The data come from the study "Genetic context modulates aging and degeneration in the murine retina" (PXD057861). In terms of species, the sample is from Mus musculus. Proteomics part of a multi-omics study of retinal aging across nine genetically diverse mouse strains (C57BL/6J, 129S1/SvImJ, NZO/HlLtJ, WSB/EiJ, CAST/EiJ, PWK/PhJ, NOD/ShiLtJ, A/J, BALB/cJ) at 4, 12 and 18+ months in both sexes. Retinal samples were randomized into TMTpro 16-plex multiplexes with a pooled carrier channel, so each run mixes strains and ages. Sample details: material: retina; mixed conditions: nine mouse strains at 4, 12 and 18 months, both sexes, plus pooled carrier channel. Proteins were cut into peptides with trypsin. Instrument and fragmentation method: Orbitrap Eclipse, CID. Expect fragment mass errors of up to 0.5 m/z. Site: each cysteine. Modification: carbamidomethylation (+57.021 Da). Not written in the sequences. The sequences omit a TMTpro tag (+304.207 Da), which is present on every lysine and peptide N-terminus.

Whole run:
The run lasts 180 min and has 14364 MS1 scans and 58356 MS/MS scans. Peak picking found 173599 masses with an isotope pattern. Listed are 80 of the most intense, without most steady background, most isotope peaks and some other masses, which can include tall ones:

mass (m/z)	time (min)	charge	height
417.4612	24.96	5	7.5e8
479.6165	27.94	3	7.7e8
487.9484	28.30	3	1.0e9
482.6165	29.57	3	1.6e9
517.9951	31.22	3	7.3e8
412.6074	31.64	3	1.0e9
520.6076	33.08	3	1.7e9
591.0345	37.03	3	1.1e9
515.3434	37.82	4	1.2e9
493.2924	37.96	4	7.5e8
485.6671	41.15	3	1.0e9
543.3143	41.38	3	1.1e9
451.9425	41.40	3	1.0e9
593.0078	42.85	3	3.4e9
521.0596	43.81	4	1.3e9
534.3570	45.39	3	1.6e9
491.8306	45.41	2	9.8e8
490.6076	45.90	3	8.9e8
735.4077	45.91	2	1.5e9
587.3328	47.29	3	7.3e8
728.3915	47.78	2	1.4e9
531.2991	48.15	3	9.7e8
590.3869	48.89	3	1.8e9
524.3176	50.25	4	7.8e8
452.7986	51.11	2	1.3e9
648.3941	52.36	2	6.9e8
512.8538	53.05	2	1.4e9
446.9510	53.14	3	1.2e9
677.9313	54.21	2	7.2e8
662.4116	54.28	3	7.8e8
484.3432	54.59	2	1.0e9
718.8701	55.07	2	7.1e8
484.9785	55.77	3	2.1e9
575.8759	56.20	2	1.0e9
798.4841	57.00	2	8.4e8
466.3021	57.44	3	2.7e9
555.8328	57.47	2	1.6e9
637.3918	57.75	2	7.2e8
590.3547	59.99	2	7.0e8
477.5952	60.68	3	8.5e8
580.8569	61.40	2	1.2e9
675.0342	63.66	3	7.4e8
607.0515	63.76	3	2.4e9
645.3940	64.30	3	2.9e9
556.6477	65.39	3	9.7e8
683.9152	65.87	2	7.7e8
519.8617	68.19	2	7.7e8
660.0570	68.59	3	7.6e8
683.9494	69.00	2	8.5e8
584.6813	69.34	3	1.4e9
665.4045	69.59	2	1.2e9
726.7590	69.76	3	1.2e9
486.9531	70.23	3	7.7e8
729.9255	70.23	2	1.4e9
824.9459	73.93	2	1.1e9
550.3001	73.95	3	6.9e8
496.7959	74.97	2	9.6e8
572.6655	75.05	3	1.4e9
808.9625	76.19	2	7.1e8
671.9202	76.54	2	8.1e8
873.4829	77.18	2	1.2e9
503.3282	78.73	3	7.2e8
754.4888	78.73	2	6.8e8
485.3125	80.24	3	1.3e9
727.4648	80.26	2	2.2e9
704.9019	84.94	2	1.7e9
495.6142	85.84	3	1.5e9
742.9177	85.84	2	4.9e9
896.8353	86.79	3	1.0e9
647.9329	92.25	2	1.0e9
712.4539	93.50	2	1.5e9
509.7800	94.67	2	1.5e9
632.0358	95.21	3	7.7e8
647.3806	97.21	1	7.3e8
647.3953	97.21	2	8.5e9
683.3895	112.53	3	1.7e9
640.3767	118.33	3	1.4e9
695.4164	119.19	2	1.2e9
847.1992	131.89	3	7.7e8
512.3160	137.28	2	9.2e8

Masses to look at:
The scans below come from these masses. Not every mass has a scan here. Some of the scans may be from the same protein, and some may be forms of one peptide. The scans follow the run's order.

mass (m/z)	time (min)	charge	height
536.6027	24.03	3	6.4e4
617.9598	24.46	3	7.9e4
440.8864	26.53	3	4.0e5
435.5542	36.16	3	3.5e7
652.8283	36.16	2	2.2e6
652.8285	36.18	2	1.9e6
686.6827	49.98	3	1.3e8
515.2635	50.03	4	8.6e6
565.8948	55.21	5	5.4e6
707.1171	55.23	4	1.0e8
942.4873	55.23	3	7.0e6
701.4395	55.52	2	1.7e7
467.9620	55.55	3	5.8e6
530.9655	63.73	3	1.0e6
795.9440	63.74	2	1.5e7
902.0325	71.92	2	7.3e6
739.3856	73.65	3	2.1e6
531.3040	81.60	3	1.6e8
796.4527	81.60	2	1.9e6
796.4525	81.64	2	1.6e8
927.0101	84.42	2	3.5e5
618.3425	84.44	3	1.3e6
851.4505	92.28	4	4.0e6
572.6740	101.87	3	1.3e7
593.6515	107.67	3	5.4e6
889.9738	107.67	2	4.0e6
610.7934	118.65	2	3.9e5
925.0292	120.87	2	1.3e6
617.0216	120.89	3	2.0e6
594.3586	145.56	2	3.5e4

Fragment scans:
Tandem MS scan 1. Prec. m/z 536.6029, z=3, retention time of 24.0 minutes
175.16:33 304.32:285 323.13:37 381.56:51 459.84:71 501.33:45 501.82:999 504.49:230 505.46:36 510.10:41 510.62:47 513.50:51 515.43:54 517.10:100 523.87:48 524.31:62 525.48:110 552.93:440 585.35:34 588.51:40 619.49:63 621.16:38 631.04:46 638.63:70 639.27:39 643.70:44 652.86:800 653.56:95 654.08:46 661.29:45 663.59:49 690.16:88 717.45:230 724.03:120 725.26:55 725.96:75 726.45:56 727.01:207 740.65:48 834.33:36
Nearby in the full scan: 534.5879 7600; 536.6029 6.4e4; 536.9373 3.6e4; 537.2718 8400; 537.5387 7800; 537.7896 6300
Fragment matches: y1 = 175.16 | y2 = 304.32 | b5^2+ = 459.84 | y4 or a2 = 504.49 | b7^2+ = 552.93 | b8^2+ = 588.51 | y5 = 619.49 | b9^2+ = 652.86 | b10^2+ = 717.45
Proposed sequence: RAQEEADAEER 85%
From: Neurosecretory protein VGF (Vgf, Q0VGU4)

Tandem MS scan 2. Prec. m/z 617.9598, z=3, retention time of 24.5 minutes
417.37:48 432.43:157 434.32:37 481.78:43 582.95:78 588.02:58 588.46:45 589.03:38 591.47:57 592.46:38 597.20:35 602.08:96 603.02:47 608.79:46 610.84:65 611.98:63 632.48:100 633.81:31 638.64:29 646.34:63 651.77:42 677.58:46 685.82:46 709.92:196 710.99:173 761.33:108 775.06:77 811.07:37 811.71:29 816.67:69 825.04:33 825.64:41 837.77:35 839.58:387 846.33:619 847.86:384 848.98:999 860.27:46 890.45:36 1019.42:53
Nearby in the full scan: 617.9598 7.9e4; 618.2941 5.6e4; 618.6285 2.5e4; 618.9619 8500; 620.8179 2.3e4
Fragment matches: y3 = 432.43 | b1 = 434.32 | y9^2+ = 588.46 | b7-H2O^2+ = 602.08 | y5 = 632.48 | b3 = 677.58 | y11^2+ = 709.92 | y6 = 761.33 | b10^2+ = 775.06 | b11^2+ = 839.58 | y7 = 890.45
Proposed sequence: ENEREEEAEQER 99%
From: Neurosecretory protein VGF (Vgf, Q0VGU4)

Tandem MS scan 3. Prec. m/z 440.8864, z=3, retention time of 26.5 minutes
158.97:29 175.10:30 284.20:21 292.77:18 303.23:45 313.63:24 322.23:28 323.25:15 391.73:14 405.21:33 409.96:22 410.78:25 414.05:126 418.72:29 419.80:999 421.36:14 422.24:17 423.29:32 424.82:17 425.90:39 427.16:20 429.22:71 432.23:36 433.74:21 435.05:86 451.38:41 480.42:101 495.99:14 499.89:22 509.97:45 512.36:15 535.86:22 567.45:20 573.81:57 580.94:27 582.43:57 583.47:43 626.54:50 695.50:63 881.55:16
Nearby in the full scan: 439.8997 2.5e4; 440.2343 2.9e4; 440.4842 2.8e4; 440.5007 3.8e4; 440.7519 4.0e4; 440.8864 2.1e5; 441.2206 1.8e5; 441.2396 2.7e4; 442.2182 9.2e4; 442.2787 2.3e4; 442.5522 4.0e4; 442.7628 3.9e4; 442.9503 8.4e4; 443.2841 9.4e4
Fragment matches: y1 = 175.10 | y2 = 303.23 | y4^2+ = 313.63 | y3-NH3 = 423.29 | precursor-H2O^3+ = 435.05 | y6^2+ = 451.38 | b5^2+ = 509.97 | b2 = 567.45 | b6^2+ = 573.81 | y4 = 626.54 | b3 = 695.50 | b4 = 881.55
Proposed sequence: DM[+15.9949]QWHQR 99%
From: Beta-crystallin B2 (Crybb2, P62696)

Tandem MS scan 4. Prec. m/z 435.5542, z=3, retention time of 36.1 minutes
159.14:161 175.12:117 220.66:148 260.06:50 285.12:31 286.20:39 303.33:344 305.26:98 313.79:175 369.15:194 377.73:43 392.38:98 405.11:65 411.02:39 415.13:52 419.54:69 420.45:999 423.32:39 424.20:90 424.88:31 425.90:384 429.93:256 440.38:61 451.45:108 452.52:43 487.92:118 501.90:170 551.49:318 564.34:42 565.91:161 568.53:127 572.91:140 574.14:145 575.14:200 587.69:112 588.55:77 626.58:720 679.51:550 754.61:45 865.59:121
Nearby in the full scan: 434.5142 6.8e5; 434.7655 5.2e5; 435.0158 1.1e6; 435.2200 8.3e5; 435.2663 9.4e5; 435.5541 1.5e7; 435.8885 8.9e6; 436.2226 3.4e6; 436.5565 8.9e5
Relative to scan 3, the neutral mass is about 16.00 Da lighter. The peaks in common include scan 3's y1, y2, y4 and y4^2+. Moved by the same mass, divided by the ion's charge: scan 3's b2 to 551.49, b3 to 679.51, b4 to 865.59, b5^2+ to 501.90, b6^2+ to 565.91.
Fragment matches: W immonium = 159.14 | y1 = 175.12 | y2 = 303.33 | y4^2+ = 313.79 | y5^2+ = 377.73 | a1 = 392.38 | b1 = 420.45 | y3-NH3 = 423.32 | precursor-H2O^3+ = 429.93 | y3 = 440.38 | b5^2+ = 501.90 | b2 = 551.49 | b6^2+ = 565.91 | y4 = 626.58 | b3 = 679.51 | y5 = 754.61 | b4 = 865.59
Proposed sequence: DMQWHQR 99%
From: Beta-crystallin B2 (Crybb2, P62696)

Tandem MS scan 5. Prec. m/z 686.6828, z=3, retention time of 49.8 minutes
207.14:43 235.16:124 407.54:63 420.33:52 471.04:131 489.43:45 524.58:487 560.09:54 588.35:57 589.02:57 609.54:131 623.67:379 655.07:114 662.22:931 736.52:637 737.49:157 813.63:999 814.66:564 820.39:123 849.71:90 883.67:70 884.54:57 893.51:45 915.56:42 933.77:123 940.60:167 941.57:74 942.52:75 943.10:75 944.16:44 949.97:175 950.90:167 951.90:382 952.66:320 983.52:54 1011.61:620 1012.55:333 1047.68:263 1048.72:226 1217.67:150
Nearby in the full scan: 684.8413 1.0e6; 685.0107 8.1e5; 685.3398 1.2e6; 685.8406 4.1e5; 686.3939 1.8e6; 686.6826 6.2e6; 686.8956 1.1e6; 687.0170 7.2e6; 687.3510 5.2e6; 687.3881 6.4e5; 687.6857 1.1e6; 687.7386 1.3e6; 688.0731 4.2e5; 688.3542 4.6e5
Fragment matches: y7^2+ = 407.54 | b1 = 420.33 | b6^2+ = 471.04 | y4 = 489.43 | y9^2+ = 524.58 | y10^2+ = 560.09 | b9^2+ = 623.67 | y12^2+ = 662.22 | b4 = 736.52 | b4 iso1 = 737.49 | y7 = 813.63 | y7 iso1 = 814.66 | y15^2+ = 820.39 | b13^2+ = 849.71 | b5 = 883.67 | b15-H2O^2+ = 933.77 | b6 = 940.60 | b6 iso1 = 941.57 | b15^2+ = 942.52 | b7 = 1011.61 | b7 iso1 = 1012.55 | y9 = 1047.68
Proposed sequence: DNSDFGAPHPQVQSVR 99%
From: Beta-crystallin B2 (Crybb2, P62696)

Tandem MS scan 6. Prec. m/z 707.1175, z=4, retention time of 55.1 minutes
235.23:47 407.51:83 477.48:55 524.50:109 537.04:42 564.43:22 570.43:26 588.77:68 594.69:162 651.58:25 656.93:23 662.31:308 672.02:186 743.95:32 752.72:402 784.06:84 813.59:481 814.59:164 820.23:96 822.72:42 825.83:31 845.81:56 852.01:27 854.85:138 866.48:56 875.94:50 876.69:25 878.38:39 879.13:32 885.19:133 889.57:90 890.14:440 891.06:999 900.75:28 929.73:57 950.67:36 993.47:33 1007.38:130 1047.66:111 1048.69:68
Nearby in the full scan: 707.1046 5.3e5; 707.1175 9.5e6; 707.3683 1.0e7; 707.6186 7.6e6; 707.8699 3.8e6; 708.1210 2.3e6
Against scan 5, the neutral mass is about 767.41 Da heavier. Recurring here: that scan's y7, y7^2+, y9, y9^2+, y12^2+ and y15^2+. Moved by the same mass, divided by the ion's charge: scan 5's b6^2+ to 854.85 (b10^2+ here), b9^2+ to 1007.38 (b13^2+ here).
Fragment matches: y7^2+ = 407.51 | b2 = 477.48 | y9^2+ = 524.50 | b4^2+ = 537.04 | y5-H2O = 570.43 | b5^2+ = 594.69 | b6^2+ = 651.58 | y12^2+ = 662.31 | b13^3+ = 672.02 | b8^2+ = 752.72 | y18^3+ = 784.06 | y7 = 813.59 | y7 iso1 = 814.59 | y15^2+ = 820.23 | b10^2+ = 854.85 | b11^2+ = 890.14 | b12-H2O^2+ = 929.73 | y8 = 950.67 | b13^2+ = 1007.38 | y9 = 1047.66 | y9 iso1 = 1048.69
Proposed sequence: GDYKDNSDFGAPHPQVQSVR 99%
From: Beta-crystallin B2 (Crybb2, P62696)

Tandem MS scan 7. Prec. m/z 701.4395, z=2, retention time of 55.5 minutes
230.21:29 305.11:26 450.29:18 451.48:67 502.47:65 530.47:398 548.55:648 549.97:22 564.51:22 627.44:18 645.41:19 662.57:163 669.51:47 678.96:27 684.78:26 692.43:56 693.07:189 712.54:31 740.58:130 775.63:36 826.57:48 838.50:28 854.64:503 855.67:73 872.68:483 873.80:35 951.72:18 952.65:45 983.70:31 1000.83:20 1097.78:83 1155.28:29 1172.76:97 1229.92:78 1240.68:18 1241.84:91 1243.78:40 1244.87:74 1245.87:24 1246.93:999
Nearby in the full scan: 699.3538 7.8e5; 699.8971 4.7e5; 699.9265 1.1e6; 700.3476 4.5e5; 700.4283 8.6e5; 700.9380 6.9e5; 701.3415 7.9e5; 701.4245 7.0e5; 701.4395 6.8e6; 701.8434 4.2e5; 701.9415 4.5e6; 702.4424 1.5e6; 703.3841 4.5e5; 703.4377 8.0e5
Fragment matches: y1 = 451.48 | a2 = 502.47 | b2 = 530.47 | y2 = 548.55 | b3 = 627.44 | y3 = 662.57 | a4 = 712.54 | b4 = 740.58 | y4 = 775.63 | a5 = 826.57 | b5 = 854.64 | y5 = 872.68 | y5 iso1 = 873.80 | b6 = 951.72 | y6-NH3 = 983.70 | y6 = 1000.83
Proposed sequence: PQPLNPK 99%
From: Beta-crystallin B2 (Crybb2, P62696)

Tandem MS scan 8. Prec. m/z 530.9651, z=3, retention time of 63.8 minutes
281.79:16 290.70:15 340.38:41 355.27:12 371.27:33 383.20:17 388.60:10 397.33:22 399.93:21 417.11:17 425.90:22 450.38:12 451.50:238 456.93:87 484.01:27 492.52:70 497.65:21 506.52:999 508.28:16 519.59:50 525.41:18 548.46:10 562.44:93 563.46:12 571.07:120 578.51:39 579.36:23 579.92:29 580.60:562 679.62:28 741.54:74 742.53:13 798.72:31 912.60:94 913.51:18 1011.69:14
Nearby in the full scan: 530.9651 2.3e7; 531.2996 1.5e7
Fragment matches: y3^2+ = 340.38 | y4^2+ = 397.33 | b4^2+ = 399.93 | y5^2+ = 425.90 | y1 = 451.50 | b5^2+ = 456.93 | b6-H2O^2+ = 497.65 | b6^2+ = 506.52 | b7^2+ = 571.07 | b2 = 578.51 | y2 = 580.60 | y3 = 679.62 | b3 = 741.54 | b3 iso1 = 742.53 | b4 = 798.72 | b5 = 912.60 | b5 iso1 = 913.51 | b6 = 1011.69
Proposed sequence: CLYGNVEK 99%
From: Heterogeneous nuclear ribonucleoprotein L (Hnrnpl, Q8R081)

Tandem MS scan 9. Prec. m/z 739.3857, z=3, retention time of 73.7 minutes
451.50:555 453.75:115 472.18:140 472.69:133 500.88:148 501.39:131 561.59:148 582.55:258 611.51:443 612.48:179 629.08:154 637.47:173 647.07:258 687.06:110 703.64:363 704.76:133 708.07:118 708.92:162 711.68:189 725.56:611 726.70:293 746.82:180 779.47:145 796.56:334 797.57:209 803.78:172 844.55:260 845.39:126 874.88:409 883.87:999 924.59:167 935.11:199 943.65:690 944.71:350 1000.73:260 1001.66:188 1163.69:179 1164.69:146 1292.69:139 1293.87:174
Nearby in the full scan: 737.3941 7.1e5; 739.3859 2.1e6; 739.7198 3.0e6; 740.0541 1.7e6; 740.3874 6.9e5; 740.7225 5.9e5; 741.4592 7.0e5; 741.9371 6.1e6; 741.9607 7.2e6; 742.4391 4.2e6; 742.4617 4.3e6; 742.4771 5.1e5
Fragment matches: y1 = 451.50 | b7^2+ = 500.88 | b3 = 561.59 | b8^2+ = 582.55 | y2 = 611.51 | y2 iso1 = 612.48 | y8^2+ = 637.47 | b9^2+ = 647.07 | y9^2+ = 687.06 | y3 = 725.56 | y3 iso1 = 726.70 | b11^2+ = 746.82 | y4-NH3 = 779.47 | y4 = 796.56 | y4 iso1 = 797.57 | b12^2+ = 803.78 | b5 = 844.55 | b5 iso1 = 845.39 | b13^2+ = 883.87 | y5 = 924.59 | b6 = 943.65 | b6 iso1 = 944.71 | b7 = 1000.73 | b7 iso1 = 1001.66 | b8 = 1163.69 | b8 iso1 = 1164.69 | b9 = 1292.69
Proposed sequence: QAGPWVGYEQANCK 99%
From: Beta-crystallin B2 (Crybb2, P62696)

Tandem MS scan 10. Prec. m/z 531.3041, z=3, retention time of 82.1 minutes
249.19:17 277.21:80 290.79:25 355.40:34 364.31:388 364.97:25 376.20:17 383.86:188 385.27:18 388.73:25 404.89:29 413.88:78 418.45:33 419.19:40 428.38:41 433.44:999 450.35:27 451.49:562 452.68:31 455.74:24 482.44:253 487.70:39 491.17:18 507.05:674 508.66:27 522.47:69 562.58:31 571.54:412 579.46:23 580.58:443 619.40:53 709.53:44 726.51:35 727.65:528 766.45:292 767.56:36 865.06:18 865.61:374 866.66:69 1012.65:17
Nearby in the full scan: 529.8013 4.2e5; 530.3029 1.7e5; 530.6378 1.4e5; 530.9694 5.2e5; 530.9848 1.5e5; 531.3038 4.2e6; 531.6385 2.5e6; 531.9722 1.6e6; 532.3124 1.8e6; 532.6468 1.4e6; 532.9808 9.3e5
Fragment matches: y2^2+ = 290.79 | y3^2+ = 364.31 | b4^2+ = 383.86 | y4-H2O^2+ = 404.89 | y4^2+ = 413.88 | b5^2+ or y1-H2O = 433.44 | y1 = 451.49 | y1 iso1 = 452.68 | y5^2+ = 487.70 | b6^2+ = 507.05 | b7^2+ = 571.54 | y2 = 580.58 | b3 = 619.40 | y3-H2O = 709.53 | y3 = 727.65 | b4 = 766.45 | b4 iso1 = 767.56 | b5 = 865.61 | b5 iso1 = 866.66 | b6 = 1012.65
Proposed sequence: GEQFVFEK 99%
From: Beta-crystallin B2 (Crybb2, P62696)

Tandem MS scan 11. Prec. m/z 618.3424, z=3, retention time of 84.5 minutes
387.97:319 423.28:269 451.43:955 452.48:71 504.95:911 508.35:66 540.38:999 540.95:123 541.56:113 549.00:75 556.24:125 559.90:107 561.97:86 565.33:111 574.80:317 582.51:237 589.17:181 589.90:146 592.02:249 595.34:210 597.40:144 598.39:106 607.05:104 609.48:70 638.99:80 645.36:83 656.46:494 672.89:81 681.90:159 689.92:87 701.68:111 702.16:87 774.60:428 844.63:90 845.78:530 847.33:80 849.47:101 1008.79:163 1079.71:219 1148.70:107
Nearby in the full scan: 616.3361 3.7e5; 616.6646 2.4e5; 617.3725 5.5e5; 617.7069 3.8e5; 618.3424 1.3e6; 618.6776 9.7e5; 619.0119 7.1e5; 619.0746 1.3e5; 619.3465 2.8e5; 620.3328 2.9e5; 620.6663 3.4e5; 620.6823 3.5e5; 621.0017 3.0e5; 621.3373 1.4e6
Fragment matches: y3^2+ = 387.97 | b5^2+ or y4^2+ = 423.28 | y1 = 451.43 | y1 iso1 = 452.48 | y5^2+ or b6^2+ = 504.95 | b7^2+ = 540.38 | b9^2+ = 702.16 | y3 = 774.60 | y4 or b5 = 845.78 | b6 or y5 = 1008.79 | b7 = 1079.71
Proposed sequence: LINAEYACYK 99%
From: Rap1 GTPase-activating protein 1 (Rap1gap, A2ALS5)

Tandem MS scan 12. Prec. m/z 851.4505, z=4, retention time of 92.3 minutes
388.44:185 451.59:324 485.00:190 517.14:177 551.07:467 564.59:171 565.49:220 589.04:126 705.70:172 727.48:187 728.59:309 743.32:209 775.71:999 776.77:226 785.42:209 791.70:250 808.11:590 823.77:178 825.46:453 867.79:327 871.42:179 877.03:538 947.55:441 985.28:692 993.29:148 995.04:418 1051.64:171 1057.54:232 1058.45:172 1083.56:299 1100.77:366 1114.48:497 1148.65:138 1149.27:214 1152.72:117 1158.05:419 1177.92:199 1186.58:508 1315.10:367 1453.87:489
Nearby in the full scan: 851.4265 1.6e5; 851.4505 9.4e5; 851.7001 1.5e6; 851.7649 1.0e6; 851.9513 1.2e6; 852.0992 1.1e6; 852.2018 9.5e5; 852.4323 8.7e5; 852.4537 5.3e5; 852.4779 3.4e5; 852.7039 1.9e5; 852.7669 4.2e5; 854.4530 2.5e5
Fragment matches: y4^2+ = 388.44 | y1 = 451.59 | y6^2+ = 517.14 | y2 = 564.59 | y8^2+ = 589.04 | b15^3+ = 705.70 | y4 = 775.71 | y4 iso1 = 776.77 | b4 = 791.70 | b19^3+ = 823.77 | b20^3+ = 877.03 | b22^3+ = 947.55 | b23^3+ = 985.28 | b14^2+ = 993.29 | b15^2+ = 1057.54 | b16^2+ = 1114.48 | b17-H2O^2+ = 1148.65 | b17^2+ = 1158.05 | b7 = 1177.92 | b18^2+ = 1186.58 | b20^2+ = 1315.10
Proposed sequence: IIIFEQENFQGHSHELSGPCPNLK 99%
From: Beta-crystallin B2 (Crybb2, P62696)

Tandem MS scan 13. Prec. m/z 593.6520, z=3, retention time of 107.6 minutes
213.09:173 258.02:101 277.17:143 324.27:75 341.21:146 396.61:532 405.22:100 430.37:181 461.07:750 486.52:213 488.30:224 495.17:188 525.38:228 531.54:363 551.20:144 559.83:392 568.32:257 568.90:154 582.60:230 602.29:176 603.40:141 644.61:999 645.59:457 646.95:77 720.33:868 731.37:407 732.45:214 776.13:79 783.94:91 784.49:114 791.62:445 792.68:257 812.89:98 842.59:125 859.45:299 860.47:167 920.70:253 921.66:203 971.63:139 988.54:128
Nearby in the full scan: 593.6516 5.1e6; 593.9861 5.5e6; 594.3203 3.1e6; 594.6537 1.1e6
Fragment matches: y2 = 213.09 | y3-NH3 = 324.27 | y3 = 341.21 | y7^2+ = 430.37 | b5^2+ = 461.07 | y4 = 488.30 | y8^2+ = 495.17 | b2 = 531.54 | y9^2+ = 568.32 | y5 = 602.29 | b3 = 644.61 | b3 iso1 = 645.59 | b9^2+ = 720.33 | y6 = 731.37 | y6 iso1 = 732.45 | b10^2+ = 783.94 | b4 = 791.62 | b4 iso1 = 792.68 | b11^2+ = 812.89 | y7 = 859.45 | y7 iso1 = 860.47 | b5 = 920.70 | y8 = 988.54
Proposed sequence: IIIFEQENFQGH 99%
From: Beta-crystallin B2 (Crybb2, P62696)

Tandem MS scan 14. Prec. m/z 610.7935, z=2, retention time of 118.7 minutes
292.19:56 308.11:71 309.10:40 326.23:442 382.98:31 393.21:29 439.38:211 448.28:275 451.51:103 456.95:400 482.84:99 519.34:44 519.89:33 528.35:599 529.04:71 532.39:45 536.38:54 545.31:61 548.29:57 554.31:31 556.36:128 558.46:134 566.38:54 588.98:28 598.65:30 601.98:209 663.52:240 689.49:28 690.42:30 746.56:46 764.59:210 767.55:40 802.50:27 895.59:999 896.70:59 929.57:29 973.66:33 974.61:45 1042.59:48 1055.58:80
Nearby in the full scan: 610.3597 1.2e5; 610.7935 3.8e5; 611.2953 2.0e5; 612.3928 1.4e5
Fragment matches: y2-H2O = 308.11 | y2 = 326.23 | y3-H2O = 439.38 | b2 = 532.39 | y4 = 558.46 | precursor-H2O^2+ = 601.98 | b3 = 663.52 | y5 = 689.49 | b4-H2O = 746.56 | b4 = 764.59 | y6 = 802.50 | b5 = 895.59 | b5 iso1 = 896.70 | b6 = 1055.58
Proposed sequence: NLMTMCF 99%
From: Uncharacterized protein KIAA0513 (Kiaa0513, Q8R0A7)

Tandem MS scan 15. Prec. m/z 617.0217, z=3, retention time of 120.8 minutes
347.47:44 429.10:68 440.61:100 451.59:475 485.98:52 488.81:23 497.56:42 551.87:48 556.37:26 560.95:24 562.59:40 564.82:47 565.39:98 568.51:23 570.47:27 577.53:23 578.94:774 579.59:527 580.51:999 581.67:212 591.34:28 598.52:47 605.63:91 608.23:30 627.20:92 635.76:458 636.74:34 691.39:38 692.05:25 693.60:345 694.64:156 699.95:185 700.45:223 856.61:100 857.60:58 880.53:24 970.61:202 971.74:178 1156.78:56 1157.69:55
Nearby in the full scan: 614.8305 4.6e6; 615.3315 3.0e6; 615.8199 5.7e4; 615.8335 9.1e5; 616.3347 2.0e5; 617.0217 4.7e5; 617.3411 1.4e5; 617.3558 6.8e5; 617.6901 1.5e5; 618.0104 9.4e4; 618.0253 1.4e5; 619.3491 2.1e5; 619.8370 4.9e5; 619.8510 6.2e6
Fragment matches: b4^2+ = 429.10 | y4^2+ = 440.61 | y1 = 451.59 | b5^2+ = 485.98 | y5^2+ = 497.56 | y6^2+ or b6^2+ = 578.94 | y2 or b2 = 580.51 | y7^2+ or b7^2+ = 635.76 | y3 or b3 = 693.60 | b4 = 856.61 | b4 iso1 = 857.60 | b5 = 970.61
Proposed sequence: FQLYNWLEK 99%
From: DmX-like protein 2 (Dmxl2, Q8BPN8)

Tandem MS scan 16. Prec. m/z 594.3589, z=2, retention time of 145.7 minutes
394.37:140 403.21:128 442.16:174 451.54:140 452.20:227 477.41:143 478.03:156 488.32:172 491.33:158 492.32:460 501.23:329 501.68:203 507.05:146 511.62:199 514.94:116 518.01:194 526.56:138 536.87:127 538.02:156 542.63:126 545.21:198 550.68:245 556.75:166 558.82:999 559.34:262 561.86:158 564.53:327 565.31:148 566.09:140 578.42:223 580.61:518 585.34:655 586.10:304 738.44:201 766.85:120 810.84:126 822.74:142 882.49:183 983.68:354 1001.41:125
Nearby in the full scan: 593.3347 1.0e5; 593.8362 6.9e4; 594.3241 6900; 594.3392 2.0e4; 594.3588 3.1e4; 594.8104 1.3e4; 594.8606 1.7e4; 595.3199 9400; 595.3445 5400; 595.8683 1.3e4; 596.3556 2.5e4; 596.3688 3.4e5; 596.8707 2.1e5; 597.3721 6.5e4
Fragment matches: no ion series assigned
Proposed sequence: unidentified

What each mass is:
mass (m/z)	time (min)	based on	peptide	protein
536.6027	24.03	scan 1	RAQEEADAEER	Vgf
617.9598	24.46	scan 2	ENEREEEAEQER	Vgf
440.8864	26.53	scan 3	DM[+15.9949]QWHQR	Crybb2
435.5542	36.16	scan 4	DMQWHQR	Crybb2
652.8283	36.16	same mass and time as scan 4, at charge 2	DMQWHQR	Crybb2
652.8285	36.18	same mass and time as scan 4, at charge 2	DMQWHQR	Crybb2
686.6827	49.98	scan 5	DNSDFGAPHPQVQSVR	Crybb2
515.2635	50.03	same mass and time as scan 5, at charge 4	DNSDFGAPHPQVQSVR	Crybb2
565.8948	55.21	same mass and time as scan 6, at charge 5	GDYKDNSDFGAPHPQVQSVR	Crybb2
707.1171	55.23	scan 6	GDYKDNSDFGAPHPQVQSVR	Crybb2
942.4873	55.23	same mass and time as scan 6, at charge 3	GDYKDNSDFGAPHPQVQSVR	Crybb2
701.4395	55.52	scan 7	PQPLNPK	Crybb2
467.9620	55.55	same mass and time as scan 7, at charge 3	PQPLNPK	Crybb2
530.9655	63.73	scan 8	CLYGNVEK	Hnrnpl
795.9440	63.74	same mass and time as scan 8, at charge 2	CLYGNVEK	Hnrnpl
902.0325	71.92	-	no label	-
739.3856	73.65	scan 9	QAGPWVGYEQANCK	Crybb2
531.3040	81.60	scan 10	GEQFVFEK	Crybb2
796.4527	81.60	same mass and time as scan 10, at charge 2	GEQFVFEK	Crybb2
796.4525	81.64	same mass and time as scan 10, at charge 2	GEQFVFEK	Crybb2
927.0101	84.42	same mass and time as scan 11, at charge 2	LINAEYACYK	Rap1gap
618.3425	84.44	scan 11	LINAEYACYK	Rap1gap
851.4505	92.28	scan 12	IIIFEQENFQGHSHELSGPCPNLK	Crybb2
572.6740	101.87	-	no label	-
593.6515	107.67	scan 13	IIIFEQENFQGH	Crybb2
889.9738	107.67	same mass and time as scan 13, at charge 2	IIIFEQENFQGH	Crybb2
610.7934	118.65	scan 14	NLMTMCF	Kiaa0513
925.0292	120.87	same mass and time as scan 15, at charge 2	FQLYNWLEK	Dmxl2
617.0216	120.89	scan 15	FQLYNWLEK	Dmxl2
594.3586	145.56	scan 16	no label	-

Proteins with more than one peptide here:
- Scans 1 and 2: 2 peptides of Neurosecretory protein VGF (Vgf, Q0VGU4). These scans cover residues 362-373 and 587-597 of its 617 residues.
- Scans 3, 4, 5, 6, 7, 9, 10, 12 and 13: 8 peptides of Beta-crystallin B2 (Crybb2, P62696). These scans cover residues 12-42, 55-76, 169-188 and 192-198 of its 205 residues.